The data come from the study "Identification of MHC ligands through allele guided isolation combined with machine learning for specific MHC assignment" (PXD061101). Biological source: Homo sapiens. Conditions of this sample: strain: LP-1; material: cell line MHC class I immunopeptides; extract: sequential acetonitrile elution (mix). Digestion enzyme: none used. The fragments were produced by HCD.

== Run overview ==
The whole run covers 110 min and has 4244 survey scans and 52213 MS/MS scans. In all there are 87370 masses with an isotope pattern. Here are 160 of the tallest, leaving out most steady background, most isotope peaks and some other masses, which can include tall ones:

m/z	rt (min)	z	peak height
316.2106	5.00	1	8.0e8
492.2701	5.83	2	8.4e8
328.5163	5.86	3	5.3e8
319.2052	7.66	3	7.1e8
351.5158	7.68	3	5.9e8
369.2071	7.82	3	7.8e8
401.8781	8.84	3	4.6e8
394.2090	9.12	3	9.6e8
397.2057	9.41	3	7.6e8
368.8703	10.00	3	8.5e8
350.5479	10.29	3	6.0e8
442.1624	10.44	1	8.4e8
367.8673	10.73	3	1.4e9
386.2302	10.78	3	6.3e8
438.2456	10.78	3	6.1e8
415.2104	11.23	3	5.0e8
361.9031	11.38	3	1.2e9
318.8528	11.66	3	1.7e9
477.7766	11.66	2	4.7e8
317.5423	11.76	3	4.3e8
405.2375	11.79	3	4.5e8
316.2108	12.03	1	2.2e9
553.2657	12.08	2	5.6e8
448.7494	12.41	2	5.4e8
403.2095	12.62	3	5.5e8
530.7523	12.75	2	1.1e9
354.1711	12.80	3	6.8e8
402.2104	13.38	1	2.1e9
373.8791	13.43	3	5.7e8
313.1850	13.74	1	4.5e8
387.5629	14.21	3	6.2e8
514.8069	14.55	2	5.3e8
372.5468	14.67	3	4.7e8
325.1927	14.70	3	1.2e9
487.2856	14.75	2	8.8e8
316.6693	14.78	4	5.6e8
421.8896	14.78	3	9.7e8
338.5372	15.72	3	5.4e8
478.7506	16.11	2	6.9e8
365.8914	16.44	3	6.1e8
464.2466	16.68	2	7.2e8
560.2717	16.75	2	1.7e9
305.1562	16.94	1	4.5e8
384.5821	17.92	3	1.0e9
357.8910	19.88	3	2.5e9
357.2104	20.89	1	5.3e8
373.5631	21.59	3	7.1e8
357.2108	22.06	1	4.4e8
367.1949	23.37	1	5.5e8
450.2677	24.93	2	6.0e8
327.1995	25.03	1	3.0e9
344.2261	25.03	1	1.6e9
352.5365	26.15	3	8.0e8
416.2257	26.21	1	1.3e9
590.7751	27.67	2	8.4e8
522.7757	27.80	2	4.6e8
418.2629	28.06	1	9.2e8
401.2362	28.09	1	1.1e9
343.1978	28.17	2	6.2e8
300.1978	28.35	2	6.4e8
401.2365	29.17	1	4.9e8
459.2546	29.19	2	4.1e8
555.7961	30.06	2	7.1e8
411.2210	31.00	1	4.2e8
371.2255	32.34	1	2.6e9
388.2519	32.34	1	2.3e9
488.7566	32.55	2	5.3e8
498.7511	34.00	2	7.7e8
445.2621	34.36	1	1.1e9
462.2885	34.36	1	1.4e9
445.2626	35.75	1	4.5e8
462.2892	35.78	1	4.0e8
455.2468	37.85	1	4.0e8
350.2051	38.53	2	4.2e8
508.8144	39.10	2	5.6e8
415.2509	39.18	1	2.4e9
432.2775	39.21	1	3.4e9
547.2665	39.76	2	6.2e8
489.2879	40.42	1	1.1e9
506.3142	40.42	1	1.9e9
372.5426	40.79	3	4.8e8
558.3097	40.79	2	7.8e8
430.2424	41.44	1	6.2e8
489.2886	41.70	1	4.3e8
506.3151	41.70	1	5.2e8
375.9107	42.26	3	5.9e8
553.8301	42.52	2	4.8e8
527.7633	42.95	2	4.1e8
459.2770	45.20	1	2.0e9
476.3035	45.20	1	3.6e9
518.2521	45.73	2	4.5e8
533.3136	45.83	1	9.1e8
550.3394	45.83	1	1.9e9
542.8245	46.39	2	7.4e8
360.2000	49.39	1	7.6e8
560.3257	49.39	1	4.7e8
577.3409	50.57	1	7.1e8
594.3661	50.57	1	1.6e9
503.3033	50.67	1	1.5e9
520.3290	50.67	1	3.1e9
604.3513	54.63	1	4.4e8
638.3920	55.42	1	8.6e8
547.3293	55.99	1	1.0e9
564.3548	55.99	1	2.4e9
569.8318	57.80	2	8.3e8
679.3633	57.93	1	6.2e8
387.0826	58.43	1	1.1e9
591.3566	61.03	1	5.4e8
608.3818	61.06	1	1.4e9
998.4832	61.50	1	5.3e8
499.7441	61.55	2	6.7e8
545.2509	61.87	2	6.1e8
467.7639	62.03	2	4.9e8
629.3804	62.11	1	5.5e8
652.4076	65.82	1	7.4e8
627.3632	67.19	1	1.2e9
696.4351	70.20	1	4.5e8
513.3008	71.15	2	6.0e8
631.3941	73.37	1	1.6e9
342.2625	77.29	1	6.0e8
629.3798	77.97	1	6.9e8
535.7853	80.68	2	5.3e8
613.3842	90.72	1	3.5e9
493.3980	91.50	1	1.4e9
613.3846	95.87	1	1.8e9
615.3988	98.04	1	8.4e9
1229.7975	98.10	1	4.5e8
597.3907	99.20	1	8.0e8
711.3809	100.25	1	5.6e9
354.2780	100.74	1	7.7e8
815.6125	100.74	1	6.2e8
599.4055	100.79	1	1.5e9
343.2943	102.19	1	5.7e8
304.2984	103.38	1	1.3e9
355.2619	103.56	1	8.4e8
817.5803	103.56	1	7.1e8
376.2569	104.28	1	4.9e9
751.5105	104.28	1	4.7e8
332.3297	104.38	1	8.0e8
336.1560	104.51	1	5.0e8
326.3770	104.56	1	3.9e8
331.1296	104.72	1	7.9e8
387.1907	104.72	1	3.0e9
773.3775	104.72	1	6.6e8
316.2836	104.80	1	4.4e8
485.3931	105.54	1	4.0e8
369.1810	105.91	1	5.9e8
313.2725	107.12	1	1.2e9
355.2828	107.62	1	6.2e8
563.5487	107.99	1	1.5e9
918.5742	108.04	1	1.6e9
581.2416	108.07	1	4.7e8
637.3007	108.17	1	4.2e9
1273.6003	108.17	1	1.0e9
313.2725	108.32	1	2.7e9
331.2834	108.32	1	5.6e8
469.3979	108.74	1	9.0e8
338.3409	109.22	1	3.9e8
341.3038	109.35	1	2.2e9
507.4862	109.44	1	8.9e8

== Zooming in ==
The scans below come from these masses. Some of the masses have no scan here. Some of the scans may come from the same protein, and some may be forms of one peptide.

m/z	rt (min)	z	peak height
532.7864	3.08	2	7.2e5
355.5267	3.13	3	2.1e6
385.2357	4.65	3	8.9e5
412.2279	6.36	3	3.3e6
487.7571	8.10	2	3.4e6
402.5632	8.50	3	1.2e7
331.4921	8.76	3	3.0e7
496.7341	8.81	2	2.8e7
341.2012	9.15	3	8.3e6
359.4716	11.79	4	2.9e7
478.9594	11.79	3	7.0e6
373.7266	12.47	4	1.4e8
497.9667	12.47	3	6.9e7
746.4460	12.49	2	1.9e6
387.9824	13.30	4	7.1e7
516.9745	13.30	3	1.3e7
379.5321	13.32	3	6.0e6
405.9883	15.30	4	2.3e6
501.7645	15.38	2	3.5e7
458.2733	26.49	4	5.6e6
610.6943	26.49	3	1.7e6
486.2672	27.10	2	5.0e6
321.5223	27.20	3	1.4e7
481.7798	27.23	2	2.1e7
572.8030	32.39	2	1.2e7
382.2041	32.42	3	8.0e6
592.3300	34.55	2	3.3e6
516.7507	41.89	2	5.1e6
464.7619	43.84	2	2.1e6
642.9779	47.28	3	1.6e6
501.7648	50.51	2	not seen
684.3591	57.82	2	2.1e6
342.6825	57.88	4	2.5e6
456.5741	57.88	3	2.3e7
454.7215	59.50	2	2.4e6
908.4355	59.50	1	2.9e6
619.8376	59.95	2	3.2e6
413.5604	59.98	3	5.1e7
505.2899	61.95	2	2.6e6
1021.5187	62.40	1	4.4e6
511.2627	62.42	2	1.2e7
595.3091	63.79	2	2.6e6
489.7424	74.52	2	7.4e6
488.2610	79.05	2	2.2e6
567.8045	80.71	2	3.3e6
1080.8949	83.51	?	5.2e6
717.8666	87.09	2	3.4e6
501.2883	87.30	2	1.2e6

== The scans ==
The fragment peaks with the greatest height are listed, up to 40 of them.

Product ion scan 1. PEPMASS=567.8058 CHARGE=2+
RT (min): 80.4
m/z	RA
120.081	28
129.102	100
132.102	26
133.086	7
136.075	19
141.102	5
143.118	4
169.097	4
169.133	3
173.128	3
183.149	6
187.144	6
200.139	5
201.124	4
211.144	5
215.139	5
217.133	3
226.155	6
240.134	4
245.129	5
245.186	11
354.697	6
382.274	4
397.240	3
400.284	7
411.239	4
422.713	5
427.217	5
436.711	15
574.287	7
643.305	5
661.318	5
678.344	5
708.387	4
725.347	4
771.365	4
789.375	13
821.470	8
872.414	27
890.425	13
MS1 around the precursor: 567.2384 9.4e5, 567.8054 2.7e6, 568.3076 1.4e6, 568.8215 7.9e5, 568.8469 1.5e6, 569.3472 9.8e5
Likeliest peptide: FPLSESQTLL
Estimated probability: 0.99
Marked peaks: [(132.10, "y1"), (245.19, "y2"), (245.13, "b2"), (574.29, "b5"), (661.32, "b6"), (789.38, "b7"), (890.43, "b8"), (643.31, "b6-H2O"), (771.37, "b7-H2O"), (872.41, "b8-H2O"), (217.13, "a2"), (427.22, "PLSE internal"), (120.08, "imm(F)")]

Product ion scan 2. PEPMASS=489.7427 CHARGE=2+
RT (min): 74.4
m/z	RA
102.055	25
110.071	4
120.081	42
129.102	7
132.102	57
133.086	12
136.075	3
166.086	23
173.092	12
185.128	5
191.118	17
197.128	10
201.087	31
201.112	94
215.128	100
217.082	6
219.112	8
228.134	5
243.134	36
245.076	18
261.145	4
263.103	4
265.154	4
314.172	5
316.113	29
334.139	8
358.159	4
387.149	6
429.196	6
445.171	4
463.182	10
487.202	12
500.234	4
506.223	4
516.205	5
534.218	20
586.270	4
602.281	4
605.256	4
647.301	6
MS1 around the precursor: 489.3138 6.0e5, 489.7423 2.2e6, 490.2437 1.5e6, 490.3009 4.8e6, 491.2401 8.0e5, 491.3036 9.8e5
Likeliest peptide: no peptide assigned

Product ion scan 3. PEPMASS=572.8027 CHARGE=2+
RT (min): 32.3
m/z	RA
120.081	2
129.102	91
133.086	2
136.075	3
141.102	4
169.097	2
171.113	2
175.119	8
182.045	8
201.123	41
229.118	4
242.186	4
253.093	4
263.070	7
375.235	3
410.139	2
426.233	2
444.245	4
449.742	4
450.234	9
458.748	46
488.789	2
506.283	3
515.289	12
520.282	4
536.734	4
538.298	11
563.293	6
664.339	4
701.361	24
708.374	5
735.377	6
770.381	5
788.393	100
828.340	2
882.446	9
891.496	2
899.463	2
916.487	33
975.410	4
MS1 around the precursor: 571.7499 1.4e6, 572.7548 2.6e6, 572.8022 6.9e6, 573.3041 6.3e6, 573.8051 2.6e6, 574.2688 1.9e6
Likeliest peptide: DIKSYYTVR
Estimated probability: 0.99
Marked peaks: [(175.12, "y1"), (375.24, "y3"), (538.30, "y4"), (701.36, "y5"), (788.39, "y6"), (916.49, "y7"), (458.75, "y7++"), (515.29, "y8++"), (229.12, "b2"), (444.25, "b4"), (520.28, "y4-H2O"), (899.46, "y7-NH3"), (449.74, "y7-H2O++"), (450.23, "y7-NH3++"), (506.28, "y8-H2O++"), (426.23, "b4-H2O"), (201.12, "a2"), (242.19, "IK internal"), (136.08, "imm(Y)")]
Likely co-fragmented peptide: DM[+15.9949]FATPQYR, charge 2, m/z 572.76; its peaks: b2 263.07, b3 410.14, y4 563.29, y5 664.34, y6 735.38, y7 882.45

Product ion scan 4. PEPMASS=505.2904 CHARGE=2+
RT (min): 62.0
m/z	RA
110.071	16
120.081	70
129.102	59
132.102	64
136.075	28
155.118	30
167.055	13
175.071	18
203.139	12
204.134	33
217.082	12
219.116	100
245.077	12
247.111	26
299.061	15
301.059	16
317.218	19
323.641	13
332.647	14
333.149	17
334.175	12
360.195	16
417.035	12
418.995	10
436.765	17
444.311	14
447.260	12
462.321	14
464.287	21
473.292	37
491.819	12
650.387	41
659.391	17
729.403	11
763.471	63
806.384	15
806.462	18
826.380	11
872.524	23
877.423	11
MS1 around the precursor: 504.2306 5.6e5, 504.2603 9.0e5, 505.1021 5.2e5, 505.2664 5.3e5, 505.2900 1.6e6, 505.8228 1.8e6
Likeliest peptide: M[+15.9949]VLSVFIGK
Estimated probability: 0.99
Marked peaks: [(204.13, "y2"), (317.22, "y3"), (464.29, "y4"), (650.39, "y6"), (763.47, "y7"), (247.11, "b2"), (360.20, "b3"), (129.10, "y1-H2O"), (447.26, "y4-NH3"), (219.12, "a2"), (473.29, "p-CH4SO++"), (334.18, "SVF internal"), (120.08, "imm(F)")]

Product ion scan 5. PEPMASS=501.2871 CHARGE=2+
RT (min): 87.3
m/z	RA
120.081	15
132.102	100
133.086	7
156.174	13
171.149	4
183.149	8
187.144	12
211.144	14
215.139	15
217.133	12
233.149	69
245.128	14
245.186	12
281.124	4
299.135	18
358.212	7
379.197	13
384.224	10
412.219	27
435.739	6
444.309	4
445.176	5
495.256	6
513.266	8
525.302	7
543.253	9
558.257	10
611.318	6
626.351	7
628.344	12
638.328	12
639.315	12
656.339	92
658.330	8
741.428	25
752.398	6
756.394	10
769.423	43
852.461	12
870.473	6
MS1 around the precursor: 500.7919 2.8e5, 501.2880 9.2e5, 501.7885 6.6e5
Likeliest peptide: LPFPSNITL
Estimated probability: 0.99
Marked peaks: [(132.10, "y1"), (233.15, "y2"), (211.14, "b2"), (358.21, "b3"), (656.34, "b6"), (769.42, "b7"), (870.47, "b8"), (215.14, "y2-H2O"), (626.35, "y6-H2O"), (638.33, "b6-H2O"), (639.32, "b6-NH3"), (752.40, "b7-NH3"), (852.46, "b8-H2O"), (183.15, "a2"), (628.34, "a6"), (741.43, "a7"), (217.13, "PF-CO internal"), (245.13, "PF internal"), (281.12, "PSN-H2O internal"), (299.14, "PSN internal"), (412.22, "PSNI internal"), (513.27, "PSNIT internal"), (543.25, "PFPSN internal"), (120.08, "imm(F)")]

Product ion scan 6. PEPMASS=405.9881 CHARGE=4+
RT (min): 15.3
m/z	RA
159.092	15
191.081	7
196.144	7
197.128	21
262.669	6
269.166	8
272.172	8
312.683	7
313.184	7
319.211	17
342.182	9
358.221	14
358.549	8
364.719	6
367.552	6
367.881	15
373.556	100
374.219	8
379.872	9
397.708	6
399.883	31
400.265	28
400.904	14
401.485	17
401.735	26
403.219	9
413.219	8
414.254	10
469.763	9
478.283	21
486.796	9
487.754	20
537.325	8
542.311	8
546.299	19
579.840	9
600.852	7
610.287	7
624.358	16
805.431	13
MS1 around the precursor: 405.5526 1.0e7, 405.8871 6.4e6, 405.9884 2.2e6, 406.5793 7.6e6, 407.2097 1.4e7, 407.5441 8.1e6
Likeliest peptide: EGKRVLIAAHGNSLR
Estimated probability: 0.90
Marked peaks: [(546.30, "y5"), (342.18, "y6++"), (413.22, "y8++"), (469.76, "y9++"), (401.49, "p-H2O++++"), (401.74, "p-NH3++++")]

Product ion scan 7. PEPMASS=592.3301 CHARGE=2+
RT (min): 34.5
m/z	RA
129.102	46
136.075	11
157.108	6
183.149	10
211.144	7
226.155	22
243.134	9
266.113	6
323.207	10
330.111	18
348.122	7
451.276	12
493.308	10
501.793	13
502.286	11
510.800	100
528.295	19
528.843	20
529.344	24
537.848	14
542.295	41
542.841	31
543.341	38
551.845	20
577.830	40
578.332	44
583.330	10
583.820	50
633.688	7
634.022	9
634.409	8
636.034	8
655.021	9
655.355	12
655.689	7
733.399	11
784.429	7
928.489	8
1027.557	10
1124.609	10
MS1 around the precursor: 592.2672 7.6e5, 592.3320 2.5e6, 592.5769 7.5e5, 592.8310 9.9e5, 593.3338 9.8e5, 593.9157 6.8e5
Likeliest peptide: RVVSYQIRY
Estimated probability: 0.90
Marked peaks: [(928.49, "y7"), (1027.56, "y8"), (733.40, "b6"), (501.79, "b8++"), (583.33, "p-H2O++"), (583.82, "p-NH3++"), (136.08, "imm(Y)")]

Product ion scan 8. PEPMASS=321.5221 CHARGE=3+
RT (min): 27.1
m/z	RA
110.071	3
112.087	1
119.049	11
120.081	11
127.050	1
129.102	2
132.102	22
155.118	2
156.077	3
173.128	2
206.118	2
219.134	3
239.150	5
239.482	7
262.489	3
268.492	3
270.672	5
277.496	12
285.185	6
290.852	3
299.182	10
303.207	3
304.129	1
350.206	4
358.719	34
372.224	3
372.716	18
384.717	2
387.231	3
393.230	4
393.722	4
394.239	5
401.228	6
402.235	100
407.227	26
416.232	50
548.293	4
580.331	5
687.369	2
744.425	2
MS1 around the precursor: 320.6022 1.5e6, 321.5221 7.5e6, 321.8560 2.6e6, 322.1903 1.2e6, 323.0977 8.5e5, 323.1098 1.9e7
Likeliest peptide: VRAGRGFSL
Estimated probability: 0.98
Marked peaks: [(132.10, "y1"), (219.13, "y2"), (270.67, "b5++"), (299.18, "b6++"), (744.43, "b7"), (372.72, "b7++"), (416.23, "b8++"), (239.15, "b2-NH3"), (120.08, "b2-NH3++"), (580.33, "b6-NH3"), (407.23, "b8-H2O++"), (112.09, "imm(R-NH3)")]

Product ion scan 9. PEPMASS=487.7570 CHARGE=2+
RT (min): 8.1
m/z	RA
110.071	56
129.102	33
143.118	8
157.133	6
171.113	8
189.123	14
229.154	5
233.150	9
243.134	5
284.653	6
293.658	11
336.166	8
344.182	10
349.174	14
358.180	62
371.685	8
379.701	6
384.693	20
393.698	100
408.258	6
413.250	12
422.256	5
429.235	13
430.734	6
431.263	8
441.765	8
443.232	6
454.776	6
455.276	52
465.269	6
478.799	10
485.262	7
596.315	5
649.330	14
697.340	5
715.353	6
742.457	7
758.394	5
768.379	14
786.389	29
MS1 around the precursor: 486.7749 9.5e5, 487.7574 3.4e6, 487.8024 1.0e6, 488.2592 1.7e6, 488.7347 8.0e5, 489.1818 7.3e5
Likeliest peptide: HPIHTEAVA
Estimated probability: 0.99
Marked peaks: [(189.12, "y2"), (485.26, "b4"), (243.13, "b4++"), (293.66, "b5++"), (715.35, "b6"), (358.18, "b6++"), (786.39, "b7"), (393.70, "b7++"), (443.23, "b8++"), (171.11, "y2-H2O"), (284.65, "b5-H2O++"), (697.34, "b6-H2O"), (349.17, "b6-H2O++"), (768.38, "b7-H2O"), (384.69, "b7-H2O++"), (758.39, "a7"), (649.33, "PIHTEA internal"), (110.07, "imm(H)")]

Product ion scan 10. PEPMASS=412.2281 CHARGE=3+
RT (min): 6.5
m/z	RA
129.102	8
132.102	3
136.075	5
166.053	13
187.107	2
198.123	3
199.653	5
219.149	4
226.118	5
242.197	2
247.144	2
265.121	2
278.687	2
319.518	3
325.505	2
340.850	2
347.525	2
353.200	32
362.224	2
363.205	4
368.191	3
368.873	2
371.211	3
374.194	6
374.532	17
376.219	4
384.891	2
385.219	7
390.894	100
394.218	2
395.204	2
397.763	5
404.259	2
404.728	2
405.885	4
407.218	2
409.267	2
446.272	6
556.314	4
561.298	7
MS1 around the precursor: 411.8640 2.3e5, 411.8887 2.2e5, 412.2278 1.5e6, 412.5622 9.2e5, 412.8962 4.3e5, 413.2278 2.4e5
Likeliest peptide: RIRM[+15.9949]TDGRTL
Estimated probability: 0.90
Marked peaks: [(132.10, "y1"), (446.27, "y4"), (561.30, "y5"), (395.20, "b6++"), (409.27, "b3-NH3"), (242.20, "a2"), (390.89, "p-CH4SO+++")]

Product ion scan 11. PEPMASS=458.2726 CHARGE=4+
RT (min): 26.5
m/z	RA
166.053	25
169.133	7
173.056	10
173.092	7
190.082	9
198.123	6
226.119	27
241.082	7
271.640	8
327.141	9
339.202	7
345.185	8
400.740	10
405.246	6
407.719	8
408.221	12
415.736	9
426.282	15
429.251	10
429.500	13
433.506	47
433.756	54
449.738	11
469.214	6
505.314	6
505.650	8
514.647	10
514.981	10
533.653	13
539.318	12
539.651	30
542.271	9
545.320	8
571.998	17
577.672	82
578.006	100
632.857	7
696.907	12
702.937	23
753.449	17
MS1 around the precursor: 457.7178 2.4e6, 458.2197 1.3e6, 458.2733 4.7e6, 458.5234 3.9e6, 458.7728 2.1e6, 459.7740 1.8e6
Likeliest peptide: VPQIKEGKRVLIAAHGN
Estimated probability: 0.99
Marked peaks: [(190.08, "y2"), (327.14, "y3"), (469.21, "y5"), (632.86, "y12++"), (696.91, "y13++"), (753.45, "y14++"), (545.32, "y15+++"), (577.67, "y16+++"), (433.51, "y16++++"), (173.06, "y2-NH3"), (339.20, "b6-H2O++"), (169.13, "a2"), (433.76, "y16++++ iso1"), (578.01, "y16+++ iso1")]

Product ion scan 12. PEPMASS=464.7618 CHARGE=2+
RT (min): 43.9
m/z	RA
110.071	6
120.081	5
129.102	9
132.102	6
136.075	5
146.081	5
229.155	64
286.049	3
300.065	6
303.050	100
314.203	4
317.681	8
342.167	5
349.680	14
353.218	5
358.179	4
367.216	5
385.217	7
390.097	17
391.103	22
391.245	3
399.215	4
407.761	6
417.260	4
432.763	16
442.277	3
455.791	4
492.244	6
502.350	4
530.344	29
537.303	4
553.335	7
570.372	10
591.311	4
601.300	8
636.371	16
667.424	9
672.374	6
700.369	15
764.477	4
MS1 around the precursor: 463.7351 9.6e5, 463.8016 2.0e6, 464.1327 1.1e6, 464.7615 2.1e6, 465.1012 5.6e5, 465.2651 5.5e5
Likeliest peptide: M[+15.9949]PLKDVPL
Estimated probability: 0.99
Marked peaks: [(132.10, "y1"), (229.16, "y2"), (391.25, "y7++"), (358.18, "b3"), (601.30, "b5"), (700.37, "b6"), (399.22, "b7++"), (553.34, "y5-H2O"), (537.30, "b5-CH4SO"), (636.37, "b6-CH4SO"), (672.37, "a6"), (432.76, "p-CH4SO++")]

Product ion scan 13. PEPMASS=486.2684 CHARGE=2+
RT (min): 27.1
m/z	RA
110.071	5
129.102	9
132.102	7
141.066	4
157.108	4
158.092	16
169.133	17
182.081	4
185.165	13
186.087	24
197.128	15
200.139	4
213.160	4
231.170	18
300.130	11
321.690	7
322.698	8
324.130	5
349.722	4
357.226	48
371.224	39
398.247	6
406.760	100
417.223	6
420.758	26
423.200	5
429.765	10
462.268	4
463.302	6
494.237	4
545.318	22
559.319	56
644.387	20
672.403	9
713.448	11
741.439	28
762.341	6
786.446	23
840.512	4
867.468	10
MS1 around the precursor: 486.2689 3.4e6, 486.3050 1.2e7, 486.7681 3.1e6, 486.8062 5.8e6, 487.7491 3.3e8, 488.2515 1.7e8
Likeliest peptide: NANLPSSLR
Estimated probability: 0.99
Marked peaks: [(462.27, "y4"), (559.32, "y5"), (672.40, "y6"), (786.45, "y7"), (186.09, "b2"), (300.13, "b3"), (157.11, "y1-H2O"), (357.23, "y3-H2O"), (158.09, "a2")]
Likely co-fragmented peptide: RPYKPVVL, charge 2, m/z 486.31; its peaks: y1 132.10, y2 231.17, b3 417.22, b4 545.32, b6 741.44, b7 840.51

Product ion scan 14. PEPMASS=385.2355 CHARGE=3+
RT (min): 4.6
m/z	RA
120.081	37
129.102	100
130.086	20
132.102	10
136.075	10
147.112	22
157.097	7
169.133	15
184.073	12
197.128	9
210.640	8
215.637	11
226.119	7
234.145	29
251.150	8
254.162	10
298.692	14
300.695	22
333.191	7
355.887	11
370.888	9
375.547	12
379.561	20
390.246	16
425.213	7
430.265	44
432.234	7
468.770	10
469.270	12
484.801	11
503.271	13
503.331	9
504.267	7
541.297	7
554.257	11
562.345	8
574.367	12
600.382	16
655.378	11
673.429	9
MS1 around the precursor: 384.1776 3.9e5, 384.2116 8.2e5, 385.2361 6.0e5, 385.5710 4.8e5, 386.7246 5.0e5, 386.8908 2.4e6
Likeliest peptide: KLKEPQPVSK
Estimated probability: 0.99
Marked peaks: [(147.11, "y1"), (234.15, "y2"), (430.27, "y4"), (215.64, "y4++"), (655.38, "y6"), (298.69, "b5++"), (129.10, "y1-H2O"), (130.09, "y1-NH3"), (541.30, "y5-NH3"), (379.56, "p-NH3+++")]

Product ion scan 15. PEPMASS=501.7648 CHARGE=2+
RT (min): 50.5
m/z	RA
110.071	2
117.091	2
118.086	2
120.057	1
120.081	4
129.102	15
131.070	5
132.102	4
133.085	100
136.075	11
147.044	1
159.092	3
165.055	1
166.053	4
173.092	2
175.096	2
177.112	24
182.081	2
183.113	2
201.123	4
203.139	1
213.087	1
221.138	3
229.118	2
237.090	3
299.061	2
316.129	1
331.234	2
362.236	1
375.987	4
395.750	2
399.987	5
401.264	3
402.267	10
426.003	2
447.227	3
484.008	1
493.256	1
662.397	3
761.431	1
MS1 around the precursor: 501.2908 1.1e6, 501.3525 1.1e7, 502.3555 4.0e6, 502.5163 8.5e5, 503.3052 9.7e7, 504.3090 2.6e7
Likeliest peptide: none found

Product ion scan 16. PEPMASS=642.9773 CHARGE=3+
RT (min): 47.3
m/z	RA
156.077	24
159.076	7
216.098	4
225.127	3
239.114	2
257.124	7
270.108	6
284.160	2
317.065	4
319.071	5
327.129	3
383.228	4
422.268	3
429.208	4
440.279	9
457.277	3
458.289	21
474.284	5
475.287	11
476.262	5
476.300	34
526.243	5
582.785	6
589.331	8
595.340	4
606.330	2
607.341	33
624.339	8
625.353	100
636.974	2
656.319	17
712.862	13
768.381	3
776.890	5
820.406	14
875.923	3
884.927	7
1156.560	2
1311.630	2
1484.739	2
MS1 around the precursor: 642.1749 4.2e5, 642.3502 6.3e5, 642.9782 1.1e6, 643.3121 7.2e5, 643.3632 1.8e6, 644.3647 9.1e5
Likeliest peptide: GTESQIFISRTYDATTH
Estimated probability: 0.99
Marked peaks: [(156.08, "y1"), (257.12, "y2"), (429.21, "y4"), (526.24, "y9++"), (582.79, "y10++"), (1311.63, "y11"), (656.32, "y11++"), (712.86, "y12++"), (776.89, "y13++"), (820.41, "y14++"), (884.93, "y15++"), (159.08, "b2"), (239.11, "y2-H2O"), (768.38, "y13-NH3++"), (875.92, "y15-H2O++"), (270.11, "b3-H2O"), (636.97, "p-H2O+++")]

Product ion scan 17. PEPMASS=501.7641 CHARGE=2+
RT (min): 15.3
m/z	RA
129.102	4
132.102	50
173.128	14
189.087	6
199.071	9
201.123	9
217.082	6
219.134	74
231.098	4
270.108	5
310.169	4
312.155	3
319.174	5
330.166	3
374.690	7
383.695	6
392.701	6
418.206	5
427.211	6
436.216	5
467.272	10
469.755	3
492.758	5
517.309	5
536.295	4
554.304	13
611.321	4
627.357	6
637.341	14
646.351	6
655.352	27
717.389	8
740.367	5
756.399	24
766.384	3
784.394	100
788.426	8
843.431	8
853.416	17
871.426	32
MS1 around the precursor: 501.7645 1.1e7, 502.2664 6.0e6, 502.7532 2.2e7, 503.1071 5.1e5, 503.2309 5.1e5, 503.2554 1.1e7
Likeliest peptide: APRAASTESL
Estimated probability: 0.99
Marked peaks: [(132.10, "y1"), (219.13, "y2"), (467.27, "b5"), (554.30, "b6"), (655.35, "b7"), (784.39, "b8"), (392.70, "b8++"), (871.43, "b9"), (436.22, "b9++"), (201.12, "y2-H2O"), (330.17, "y3-H2O"), (536.30, "b6-H2O"), (637.34, "b7-H2O"), (319.17, "b7-H2O++"), (766.38, "b8-H2O"), (383.70, "b8-H2O++"), (853.42, "b9-H2O"), (427.21, "b9-H2O++"), (627.36, "a7"), (756.40, "a8"), (843.43, "a9"), (492.76, "p-H2O++"), (189.09, "ST internal"), (199.07, "ES-H2O internal"), (217.08, "ES internal"), (231.10, "TE internal")]

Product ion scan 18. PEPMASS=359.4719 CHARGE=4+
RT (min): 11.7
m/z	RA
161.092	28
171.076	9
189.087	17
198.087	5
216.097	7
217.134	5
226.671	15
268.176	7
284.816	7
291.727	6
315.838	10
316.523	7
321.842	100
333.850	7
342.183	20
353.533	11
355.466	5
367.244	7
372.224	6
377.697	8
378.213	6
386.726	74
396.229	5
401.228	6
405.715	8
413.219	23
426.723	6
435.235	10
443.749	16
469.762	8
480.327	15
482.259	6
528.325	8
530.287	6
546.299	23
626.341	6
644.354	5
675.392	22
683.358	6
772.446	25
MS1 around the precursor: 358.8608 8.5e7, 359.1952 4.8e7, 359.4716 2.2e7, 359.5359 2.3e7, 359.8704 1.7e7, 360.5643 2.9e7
Compared with scan 6, this peptide measures about 186.06 Da lighter. Shared peaks include scan 6's y5, y6++, y8++ and y9++.
Likeliest peptide: KRVLIAAHGNSLR
Estimated probability: 0.90
Marked peaks: [(546.30, "y5"), (683.36, "y6"), (342.18, "y6++"), (377.70, "y7++"), (413.22, "y8++"), (469.76, "y9++"), (268.18, "b2-NH3"), (367.24, "b3-NH3"), (480.33, "b4-NH3")]
Likely co-fragmented peptide: STNPFRPQK, charge 3, m/z 358.86; its peaks: b2 189.09, y3 372.22, y4 528.33, y5 675.39, y6 772.45

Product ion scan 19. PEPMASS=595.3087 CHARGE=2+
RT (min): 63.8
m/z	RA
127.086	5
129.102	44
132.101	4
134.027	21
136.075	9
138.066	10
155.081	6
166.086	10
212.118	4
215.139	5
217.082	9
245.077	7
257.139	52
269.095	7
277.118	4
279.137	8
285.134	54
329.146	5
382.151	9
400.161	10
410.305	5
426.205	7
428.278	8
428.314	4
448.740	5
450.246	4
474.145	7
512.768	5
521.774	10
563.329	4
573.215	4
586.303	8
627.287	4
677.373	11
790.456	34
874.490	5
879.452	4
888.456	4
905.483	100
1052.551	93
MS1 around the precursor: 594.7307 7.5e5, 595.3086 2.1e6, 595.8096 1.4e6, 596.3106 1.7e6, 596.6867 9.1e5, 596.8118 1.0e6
Likeliest peptide: HFDLNLRQF
Estimated probability: 0.99
Marked peaks: [(166.09, "y1"), (450.25, "y3"), (563.33, "y4"), (677.37, "y5"), (790.46, "y6"), (905.48, "y7"), (1052.55, "y8"), (285.13, "b2"), (400.16, "b3"), (627.29, "b5"), (448.74, "b7++"), (512.77, "b8++"), (277.12, "y2-NH3"), (888.46, "y7-NH3"), (382.15, "b3-H2O"), (879.45, "b7-NH3"), (257.14, "a2"), (586.30, "p-H2O++")]

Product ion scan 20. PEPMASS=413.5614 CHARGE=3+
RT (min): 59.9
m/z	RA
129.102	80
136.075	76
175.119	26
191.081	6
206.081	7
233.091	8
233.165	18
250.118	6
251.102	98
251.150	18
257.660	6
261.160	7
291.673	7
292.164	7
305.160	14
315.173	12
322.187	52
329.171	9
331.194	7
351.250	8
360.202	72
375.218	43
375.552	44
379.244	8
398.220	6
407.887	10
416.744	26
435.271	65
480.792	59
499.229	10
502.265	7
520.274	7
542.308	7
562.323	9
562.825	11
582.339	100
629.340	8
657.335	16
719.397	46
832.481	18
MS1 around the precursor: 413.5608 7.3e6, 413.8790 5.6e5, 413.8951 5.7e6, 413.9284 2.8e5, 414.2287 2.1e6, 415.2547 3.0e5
Likeliest peptide: DYKLHFIFR
Estimated probability: 0.99
Marked peaks: [(175.12, "y1"), (322.19, "y2"), (435.27, "y3"), (582.34, "y4"), (291.67, "y4++"), (719.40, "y5"), (360.20, "y5++"), (832.48, "y6"), (416.74, "y6++"), (480.79, "y7++"), (562.32, "y8++"), (375.22, "y8+++"), (520.27, "b4"), (657.34, "b5"), (329.17, "b5++"), (305.16, "y2-NH3"), (502.27, "b4-H2O"), (251.10, "a2"), (629.34, "a5"), (407.89, "p-NH3+++"), (233.17, "FI-CO internal"), (251.15, "LH internal"), (261.16, "FI internal"), (292.16, "YK internal"), (379.24, "KLH internal"), (398.22, "LHF internal"), (542.31, "YKLH internal"), (136.08, "imm(Y)"), (375.55, "y8+++ iso1"), (562.83, "y8++ iso1")]

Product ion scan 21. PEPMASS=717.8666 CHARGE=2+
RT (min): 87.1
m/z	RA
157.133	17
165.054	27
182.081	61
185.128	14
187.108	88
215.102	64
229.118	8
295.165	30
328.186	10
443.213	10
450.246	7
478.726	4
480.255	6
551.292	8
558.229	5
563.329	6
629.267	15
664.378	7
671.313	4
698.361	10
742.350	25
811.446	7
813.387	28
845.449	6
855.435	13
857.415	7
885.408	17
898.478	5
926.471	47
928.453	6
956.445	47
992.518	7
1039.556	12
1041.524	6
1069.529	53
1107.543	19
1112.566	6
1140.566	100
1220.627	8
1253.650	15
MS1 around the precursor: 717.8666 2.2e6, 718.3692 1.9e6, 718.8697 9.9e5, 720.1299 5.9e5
Likeliest peptide: DVIDFTGHALALY
Estimated probability: 0.99
Marked peaks: [(182.08, "y1"), (295.17, "y2"), (845.45, "y8"), (992.52, "y9"), (1107.54, "y10"), (1220.63, "y11"), (215.10, "b2"), (328.19, "b3"), (443.21, "b4"), (885.41, "b8"), (956.45, "b9"), (478.73, "b9++"), (1069.53, "b10"), (1140.57, "b11"), (1253.65, "b12"), (187.11, "a2"), (857.42, "a8"), (928.45, "a9"), (1112.57, "a11"), (157.13, "AL-CO internal"), (185.13, "AL internal"), (229.12, "ID internal")]

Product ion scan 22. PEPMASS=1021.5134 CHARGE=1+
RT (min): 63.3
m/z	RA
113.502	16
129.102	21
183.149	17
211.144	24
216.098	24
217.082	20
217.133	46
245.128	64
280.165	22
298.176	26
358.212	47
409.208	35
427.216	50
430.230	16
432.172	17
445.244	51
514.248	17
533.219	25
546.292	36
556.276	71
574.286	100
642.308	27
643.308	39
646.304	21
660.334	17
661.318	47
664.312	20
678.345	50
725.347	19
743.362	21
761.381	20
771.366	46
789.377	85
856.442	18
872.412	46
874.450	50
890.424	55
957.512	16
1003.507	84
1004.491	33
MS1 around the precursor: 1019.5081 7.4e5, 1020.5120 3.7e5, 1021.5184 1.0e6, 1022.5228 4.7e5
Relative to scan 1, this peptide measures about 113.09 Da lighter. The peaks in common include scan 1's b2, b5, b6, b7 and b8.
Likeliest peptide: FPLSESQTL
Estimated probability: 0.90
Marked peaks: [(664.31, "y6"), (874.45, "y8"), (245.13, "b2"), (358.21, "b3"), (445.24, "b4"), (574.29, "b5"), (661.32, "b6"), (789.38, "b7"), (890.42, "b8"), (430.23, "y4-H2O"), (646.30, "y6-H2O"), (856.44, "y8-H2O"), (556.28, "b5-H2O"), (643.31, "b6-H2O"), (771.37, "b7-H2O"), (872.41, "b8-H2O"), (217.13, "a2"), (546.29, "a5"), (761.38, "a7"), (1003.51, "p-H2O"), (1004.49, "p-NH3"), (183.15, "PL-CO internal"), (211.14, "PL internal"), (216.10, "SQ internal"), (217.08, "SE internal"), (280.17, "PLS-H2O internal"), (298.18, "PLS internal"), (427.22, "PLSE internal"), (432.17, "SESQ internal"), (514.25, "PLSES internal"), (642.31, "PLSESQ internal")]

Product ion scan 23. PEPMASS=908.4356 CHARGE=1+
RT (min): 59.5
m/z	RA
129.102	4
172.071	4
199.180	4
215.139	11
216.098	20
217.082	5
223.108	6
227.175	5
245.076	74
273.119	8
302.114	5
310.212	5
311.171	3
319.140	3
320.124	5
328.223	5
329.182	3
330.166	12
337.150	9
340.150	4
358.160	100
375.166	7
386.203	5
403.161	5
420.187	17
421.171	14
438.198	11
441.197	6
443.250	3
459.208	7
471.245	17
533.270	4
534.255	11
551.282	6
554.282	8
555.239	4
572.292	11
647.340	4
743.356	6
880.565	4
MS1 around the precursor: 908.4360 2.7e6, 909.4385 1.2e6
Likeliest peptide: DEIITNGF
Estimated probability: 0.99
Marked peaks: [(223.11, "y2"), (337.15, "y3"), (438.20, "y4"), (551.28, "y5"), (245.08, "b2"), (358.16, "b3"), (471.25, "b4"), (572.29, "b5"), (743.36, "b7"), (319.14, "y3-H2O"), (420.19, "y4-H2O"), (421.17, "y4-NH3"), (533.27, "y5-H2O"), (534.26, "y5-NH3"), (647.34, "y6-NH3"), (554.28, "b5-H2O"), (217.08, "a2"), (330.17, "a3"), (443.25, "a4"), (172.07, "NG internal"), (199.18, "II-CO internal"), (215.14, "IT internal"), (216.10, "TN internal"), (227.18, "II internal"), (273.12, "TNG internal"), (310.21, "IIT-H2O internal"), (311.17, "ITN-H2O internal"), (328.22, "IIT internal"), (329.18, "ITN internal"), (386.20, "ITNG internal")]

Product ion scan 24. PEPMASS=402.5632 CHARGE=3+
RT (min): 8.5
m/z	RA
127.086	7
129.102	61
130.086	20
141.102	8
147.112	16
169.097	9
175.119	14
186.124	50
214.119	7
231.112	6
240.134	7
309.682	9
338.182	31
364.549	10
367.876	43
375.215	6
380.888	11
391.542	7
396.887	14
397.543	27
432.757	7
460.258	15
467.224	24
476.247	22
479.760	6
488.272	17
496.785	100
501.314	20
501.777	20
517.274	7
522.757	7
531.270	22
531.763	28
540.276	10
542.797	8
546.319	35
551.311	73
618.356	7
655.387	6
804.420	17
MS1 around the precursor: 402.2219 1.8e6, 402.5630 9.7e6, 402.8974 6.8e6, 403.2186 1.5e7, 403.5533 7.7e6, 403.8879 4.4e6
Likeliest peptide: NVQRLKEYR
Estimated probability: 0.99
Marked peaks: [(175.12, "y1"), (338.18, "y2"), (467.22, "y3"), (432.76, "y6++"), (496.79, "y7++"), (546.32, "y8++"), (364.55, "y8+++"), (214.12, "b2"), (488.27, "y7-NH3++"), (186.12, "a2"), (396.89, "p-NH3+++")]

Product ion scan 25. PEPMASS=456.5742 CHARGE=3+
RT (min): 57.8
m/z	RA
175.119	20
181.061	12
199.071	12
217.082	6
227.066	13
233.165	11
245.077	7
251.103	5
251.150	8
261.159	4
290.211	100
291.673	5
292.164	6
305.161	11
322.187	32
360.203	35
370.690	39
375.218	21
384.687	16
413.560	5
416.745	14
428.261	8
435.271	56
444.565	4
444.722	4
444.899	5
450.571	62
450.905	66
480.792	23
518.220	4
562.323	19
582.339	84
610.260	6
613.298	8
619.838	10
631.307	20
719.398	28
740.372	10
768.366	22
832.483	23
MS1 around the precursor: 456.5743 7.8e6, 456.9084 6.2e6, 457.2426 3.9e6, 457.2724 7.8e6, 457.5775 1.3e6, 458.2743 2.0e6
Against scan 20, the neutral mass is about 129.04 Da heavier. Shared peaks include scan 20's y4++, y5, y5++, y6, y6++, y7++, y8++ and y8+++.
Likeliest peptide: EDYKLHFIFR
Estimated probability: 0.99
Marked peaks: [(175.12, "y1"), (322.19, "y2"), (435.27, "y3"), (582.34, "y4"), (291.67, "y4++"), (719.40, "y5"), (360.20, "y5++"), (832.48, "y6"), (416.75, "y6++"), (480.79, "y7++"), (562.32, "y8++"), (375.22, "y8+++"), (619.84, "y9++"), (413.56, "y9+++"), (245.08, "b2"), (305.16, "y2-NH3"), (227.07, "b2-H2O"), (518.22, "b4-H2O"), (631.31, "b5-H2O"), (768.37, "b6-H2O"), (384.69, "b6-H2O++"), (217.08, "a2"), (450.57, "p-H2O+++"), (233.17, "FI-CO internal"), (251.15, "LH internal"), (261.16, "FI internal"), (292.16, "YK internal"), (450.91, "p-H2O+++ iso1")]

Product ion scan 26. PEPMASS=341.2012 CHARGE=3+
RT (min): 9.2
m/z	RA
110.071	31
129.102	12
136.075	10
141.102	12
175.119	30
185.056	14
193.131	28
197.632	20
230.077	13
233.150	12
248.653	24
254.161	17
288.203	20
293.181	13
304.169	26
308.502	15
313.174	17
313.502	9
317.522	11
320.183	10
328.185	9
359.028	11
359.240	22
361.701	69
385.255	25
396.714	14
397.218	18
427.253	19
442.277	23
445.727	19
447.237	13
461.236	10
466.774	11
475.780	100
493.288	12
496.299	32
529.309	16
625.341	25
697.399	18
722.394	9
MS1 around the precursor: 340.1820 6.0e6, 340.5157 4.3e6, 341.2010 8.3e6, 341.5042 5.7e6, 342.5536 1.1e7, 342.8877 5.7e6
Likeliest peptide: APRPASGPIR
Estimated probability: 0.99
Marked peaks: [(175.12, "y1"), (288.20, "y2"), (385.26, "y3"), (193.13, "y3++"), (442.28, "y4"), (529.31, "y5"), (697.40, "y7"), (427.25, "y8++"), (475.78, "y9++"), (317.52, "y9+++"), (493.29, "b5"), (466.77, "y9-H2O++"), (141.10, "a2")]

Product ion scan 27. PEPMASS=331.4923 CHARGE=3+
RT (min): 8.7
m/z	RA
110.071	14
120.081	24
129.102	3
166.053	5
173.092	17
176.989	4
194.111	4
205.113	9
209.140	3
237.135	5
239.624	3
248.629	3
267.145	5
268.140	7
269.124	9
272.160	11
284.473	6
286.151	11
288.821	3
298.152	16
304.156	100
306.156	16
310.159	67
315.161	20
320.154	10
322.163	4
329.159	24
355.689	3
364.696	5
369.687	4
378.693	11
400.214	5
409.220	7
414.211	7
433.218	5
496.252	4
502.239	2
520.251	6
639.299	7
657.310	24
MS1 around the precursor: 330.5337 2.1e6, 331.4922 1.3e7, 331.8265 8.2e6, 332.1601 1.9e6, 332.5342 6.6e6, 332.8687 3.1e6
Likeliest peptide: ERFSHVAM[+15.9949]
Estimated probability: 0.99
Marked peaks: [(166.05, "y1"), (286.15, "b2"), (433.22, "b3"), (520.25, "b4"), (657.31, "b5"), (329.16, "b5++"), (378.69, "b6++"), (414.21, "b7++"), (173.09, "y2-CH4SO"), (272.16, "y3-CH4SO"), (409.22, "y4-CH4SO"), (496.25, "y5-CH4SO"), (268.14, "b2-H2O"), (269.12, "b2-NH3"), (502.24, "b4-H2O"), (639.30, "b5-H2O"), (320.15, "b5-H2O++"), (369.69, "b6-H2O++"), (310.16, "p-CH4SO+++"), (110.07, "imm(H)"), (120.08, "imm(F)")]

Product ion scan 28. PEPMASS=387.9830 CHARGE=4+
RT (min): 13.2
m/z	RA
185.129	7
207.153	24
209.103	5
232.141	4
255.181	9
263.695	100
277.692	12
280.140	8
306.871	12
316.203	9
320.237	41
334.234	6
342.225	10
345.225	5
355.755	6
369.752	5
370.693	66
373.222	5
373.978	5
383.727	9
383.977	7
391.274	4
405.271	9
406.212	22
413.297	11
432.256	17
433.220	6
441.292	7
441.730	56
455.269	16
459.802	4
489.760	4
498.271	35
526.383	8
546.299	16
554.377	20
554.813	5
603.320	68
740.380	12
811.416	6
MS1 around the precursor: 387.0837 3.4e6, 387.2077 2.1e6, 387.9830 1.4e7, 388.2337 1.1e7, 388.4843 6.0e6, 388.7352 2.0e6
Likeliest peptide: GKRVLIAAHGNSLRG
Estimated probability: 0.99
Marked peaks: [(232.14, "y2"), (345.23, "y3"), (432.26, "y4"), (546.30, "y5"), (603.32, "y6"), (740.38, "y7"), (370.69, "y7++"), (811.42, "y8"), (406.21, "y8++"), (441.73, "y9++"), (498.27, "y10++"), (554.81, "y11++"), (455.27, "y13+++"), (342.23, "b3"), (441.29, "b4"), (554.38, "b5"), (277.69, "b5++"), (334.23, "b6++"), (369.75, "b7++"), (405.27, "b8++"), (316.20, "b9+++"), (373.22, "b11+++"), (433.22, "y9-NH3++"), (489.76, "y10-NH3++"), (413.30, "a4"), (526.38, "a5"), (383.73, "p-NH3++++"), (185.13, "IA internal"), (209.10, "AH internal"), (280.14, "AAH internal"), (383.98, "p-NH3++++ iso1")]

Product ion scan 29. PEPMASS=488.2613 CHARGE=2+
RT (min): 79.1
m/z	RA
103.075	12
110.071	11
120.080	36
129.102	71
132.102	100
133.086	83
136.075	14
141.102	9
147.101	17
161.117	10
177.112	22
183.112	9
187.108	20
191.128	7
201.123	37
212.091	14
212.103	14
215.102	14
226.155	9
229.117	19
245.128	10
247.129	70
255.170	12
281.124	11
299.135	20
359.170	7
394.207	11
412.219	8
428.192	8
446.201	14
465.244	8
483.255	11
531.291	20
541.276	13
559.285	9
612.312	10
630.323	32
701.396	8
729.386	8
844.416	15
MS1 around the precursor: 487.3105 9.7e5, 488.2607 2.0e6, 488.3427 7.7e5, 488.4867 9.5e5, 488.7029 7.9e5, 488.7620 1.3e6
Likeliest peptide: FPNSIAVDL
Estimated probability: 0.99
Marked peaks: [(132.10, "y1"), (247.13, "y2"), (245.13, "b2"), (359.17, "b3"), (446.20, "b4"), (559.29, "b5"), (630.32, "b6"), (729.39, "b7"), (844.42, "b8"), (229.12, "y2-H2O"), (428.19, "b4-H2O"), (541.28, "b5-H2O"), (612.31, "b6-H2O"), (531.29, "a5"), (701.40, "a7"), (183.11, "SI-H2O internal"), (187.11, "VD-CO internal"), (201.12, "SI internal"), (212.10, "PN internal"), (215.10, "VD internal"), (281.12, "PNS-H2O internal"), (299.14, "PNS internal"), (412.22, "PNSI internal"), (483.26, "PNSIA internal"), (120.08, "imm(F)")]

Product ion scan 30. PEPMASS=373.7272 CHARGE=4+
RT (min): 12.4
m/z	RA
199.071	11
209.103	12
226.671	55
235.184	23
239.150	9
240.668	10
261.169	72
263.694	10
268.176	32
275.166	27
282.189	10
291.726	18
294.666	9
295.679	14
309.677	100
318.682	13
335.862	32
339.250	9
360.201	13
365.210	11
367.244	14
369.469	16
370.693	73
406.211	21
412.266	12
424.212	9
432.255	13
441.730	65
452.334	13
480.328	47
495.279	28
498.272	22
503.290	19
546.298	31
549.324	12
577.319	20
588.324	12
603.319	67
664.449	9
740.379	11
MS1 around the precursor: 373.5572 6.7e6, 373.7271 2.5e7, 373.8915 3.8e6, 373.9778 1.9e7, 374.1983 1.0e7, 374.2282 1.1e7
Against scan 18, this peptide measures about 57.02 Da heavier. Moved by the same mass, divided by the ion's charge: scan 18's y5 to 603.32 (y6 here), y6 to 740.38 (y7 here), y6++ to 370.69 (y7++ here), y7++ to 406.21 (y8++ here), y8++ to 441.73 (y9++ here).
Likeliest peptide: KRVLIAAHGNSLRG
Estimated probability: 0.99
Marked peaks: [(432.26, "y4"), (546.30, "y5"), (603.32, "y6"), (740.38, "y7"), (370.69, "y7++"), (406.21, "y8++"), (441.73, "y9++"), (498.27, "y10++"), (268.18, "b2-NH3"), (367.24, "b3-NH3"), (480.33, "b4-NH3"), (240.67, "b4-NH3++"), (664.45, "b6-NH3"), (369.47, "p-NH3++++"), (209.10, "AH internal")]

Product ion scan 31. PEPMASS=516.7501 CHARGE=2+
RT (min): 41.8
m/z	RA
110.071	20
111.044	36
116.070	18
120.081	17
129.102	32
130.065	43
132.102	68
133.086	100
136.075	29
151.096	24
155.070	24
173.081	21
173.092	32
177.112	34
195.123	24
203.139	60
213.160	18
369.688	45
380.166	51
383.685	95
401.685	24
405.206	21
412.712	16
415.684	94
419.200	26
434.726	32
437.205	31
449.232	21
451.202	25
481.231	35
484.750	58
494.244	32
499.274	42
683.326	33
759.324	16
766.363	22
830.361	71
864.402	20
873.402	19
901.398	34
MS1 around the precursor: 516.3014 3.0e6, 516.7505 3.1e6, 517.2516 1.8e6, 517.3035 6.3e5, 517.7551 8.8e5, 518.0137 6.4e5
Likeliest peptide: APDRGWM[+15.9949]AL
Estimated probability: 0.99
Marked peaks: [(132.10, "y1"), (203.14, "y2"), (864.40, "y7"), (481.23, "y8++"), (683.33, "b6"), (830.36, "b7"), (415.68, "b7++"), (901.40, "b8"), (451.20, "b8++"), (449.23, "y8-CH4SO++"), (766.36, "b7-CH4SO"), (873.40, "a8"), (484.75, "p-CH4SO++"), (759.32, "PDRGWM[+15.9949] internal")]

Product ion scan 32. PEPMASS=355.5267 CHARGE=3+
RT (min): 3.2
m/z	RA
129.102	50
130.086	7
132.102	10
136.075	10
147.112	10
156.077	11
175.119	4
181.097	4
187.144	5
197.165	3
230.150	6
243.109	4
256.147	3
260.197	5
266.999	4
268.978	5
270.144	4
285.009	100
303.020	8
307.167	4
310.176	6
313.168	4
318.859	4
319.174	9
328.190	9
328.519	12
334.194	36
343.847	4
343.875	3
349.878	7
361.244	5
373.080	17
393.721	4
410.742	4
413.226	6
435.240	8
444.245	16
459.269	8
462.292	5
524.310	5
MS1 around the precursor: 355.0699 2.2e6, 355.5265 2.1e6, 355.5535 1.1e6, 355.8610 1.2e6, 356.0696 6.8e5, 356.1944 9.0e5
Likeliest peptide: M[+15.9949]PTKETTKL
Estimated probability: 0.90
Marked peaks: [(132.10, "y1"), (260.20, "y2"), (361.24, "y3"), (462.29, "y4"), (410.74, "y7++"), (459.27, "y8++"), (181.10, "b2-CH4SO"), (334.19, "p-CH4SO+++")]

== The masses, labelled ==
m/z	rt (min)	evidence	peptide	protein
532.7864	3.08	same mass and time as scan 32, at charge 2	M[+15.9949]PTKETTKL	BUB1B
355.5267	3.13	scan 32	M[+15.9949]PTKETTKL	BUB1B
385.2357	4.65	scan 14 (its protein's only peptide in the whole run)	KLKEPQPVSK	ZNF532 (rests on one peptide)
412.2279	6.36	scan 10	RIRM[+15.9949]TDGRTL	NAA38
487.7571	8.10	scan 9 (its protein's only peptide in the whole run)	HPIHTEAVA	TMTC2 (or a close relative) (rests on one peptide)
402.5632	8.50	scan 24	NVQRLKEYR	RPL13
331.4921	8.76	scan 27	ERFSHVAM[+15.9949]	CNOT9
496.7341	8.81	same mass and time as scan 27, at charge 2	ERFSHVAM[+15.9949]	CNOT9
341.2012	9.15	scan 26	APRPASGPIR	RPL13
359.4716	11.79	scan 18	KRVLIAAHGNSLR	PGAM1 (or a close relative)
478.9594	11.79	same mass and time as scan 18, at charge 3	KRVLIAAHGNSLR	PGAM1 (or a close relative)
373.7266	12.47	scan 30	KRVLIAAHGNSLRG	PGAM1 (or a close relative)
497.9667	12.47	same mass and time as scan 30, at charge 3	KRVLIAAHGNSLRG	PGAM1 (or a close relative)
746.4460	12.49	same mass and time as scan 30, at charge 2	KRVLIAAHGNSLRG	PGAM1 (or a close relative)
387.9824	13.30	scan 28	GKRVLIAAHGNSLRG	PGAM1 (or a close relative)
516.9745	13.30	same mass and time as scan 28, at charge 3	GKRVLIAAHGNSLRG	PGAM1 (or a close relative)
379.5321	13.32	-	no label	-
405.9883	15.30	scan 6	EGKRVLIAAHGNSLR	PGAM1
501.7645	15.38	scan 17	APRAASTESL	GPAA1
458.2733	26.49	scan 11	VPQIKEGKRVLIAAHGN	PGAM1 (or a close relative)
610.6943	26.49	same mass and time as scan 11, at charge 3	VPQIKEGKRVLIAAHGN	PGAM1 (or a close relative)
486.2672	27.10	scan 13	NANLPSSLR	UBE3D
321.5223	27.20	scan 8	VRAGRGFSL	RPL13
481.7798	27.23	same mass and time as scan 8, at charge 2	VRAGRGFSL	RPL13
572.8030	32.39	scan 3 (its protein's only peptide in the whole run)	DIKSYYTVR	PTPN1 (rests on one peptide)
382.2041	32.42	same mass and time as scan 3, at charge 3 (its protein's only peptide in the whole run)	DIKSYYTVR	PTPN1 (rests on one peptide)
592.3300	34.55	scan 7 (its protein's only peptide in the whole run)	RVVSYQIRY	DHX37 (rests on one peptide)
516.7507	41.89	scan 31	APDRGWM[+15.9949]AL	GPAA1
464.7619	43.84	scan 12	M[+15.9949]PLKDVPL	GON4L
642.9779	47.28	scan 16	GTESQIFISRTYDATTH	GDI2
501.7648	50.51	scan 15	no label	-
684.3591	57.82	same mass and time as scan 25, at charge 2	EDYKLHFIFR	CANX (or a close relative)
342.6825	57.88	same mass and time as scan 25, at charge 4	EDYKLHFIFR	CANX (or a close relative)
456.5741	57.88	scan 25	EDYKLHFIFR	CANX (or a close relative)
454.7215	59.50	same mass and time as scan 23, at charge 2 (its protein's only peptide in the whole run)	DEIITNGF	SIRT1 (rests on one peptide)
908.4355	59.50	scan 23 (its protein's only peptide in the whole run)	DEIITNGF	SIRT1 (rests on one peptide)
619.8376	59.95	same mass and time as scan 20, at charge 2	DYKLHFIFR	CANX (or a close relative)
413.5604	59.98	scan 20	DYKLHFIFR	CANX (or a close relative)
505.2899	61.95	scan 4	M[+15.9949]VLSVFIGK	XPO7
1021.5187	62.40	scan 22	FPLSESQTL	GON4L (or a close relative)
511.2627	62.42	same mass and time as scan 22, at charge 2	FPLSESQTL	GON4L (or a close relative)
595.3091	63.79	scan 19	HFDLNLRQF	WDR46
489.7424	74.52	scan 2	no label	-
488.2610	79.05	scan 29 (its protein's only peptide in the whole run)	FPNSIAVDL	HEATR3 (rests on one peptide)
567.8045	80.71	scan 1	FPLSESQTLL	GON4L (or a close relative)
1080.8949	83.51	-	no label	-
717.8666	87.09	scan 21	DVIDFTGHALALY	GDI2 (or a close relative)
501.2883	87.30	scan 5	LPFPSNITL	TEP1

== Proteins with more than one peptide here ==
- Scans 1, 12 and 22: 3 peptides of GON-4-like protein (GON4L, Q3T8J9). These scans cover residues 499-506 and 1083-1092 of its 2241 residues. 2 of the peptides could also come from a close relative.
- Scans 6, 11, 18, 28 and 30: 5 peptides of Phosphoglycerate mutase 1 (PGAM1, P18669). These scans cover residues 172-192 of its 254 residues. 4 of the peptides could also come from a close relative.
- Scans 8, 24 and 26: 3 peptides of Large ribosomal subunit protein eL13 (RPL13, P26373). These scans cover residues 47-56, 70-78 and 113-121 of its 211 residues.
- Scans 16 and 21: 2 peptides of Rab GDP dissociation inhibitor beta (GDI2, P50395). These scans cover residues 180-192 and 393-409 of its 445 residues. 1 of the peptides could also come from a close relative.
- Scans 17 and 31: 2 peptides of GPI-anchor transamidase component GPAA1 (GPAA1, O43292). These scans cover residues 135-144 and 490-498 of its 621 residues.
- Scans 20 and 25: 2 peptides of Calnexin (CANX, P27824). These scans cover residues 196-205 of its 592 residues. Each could also come from a close relative.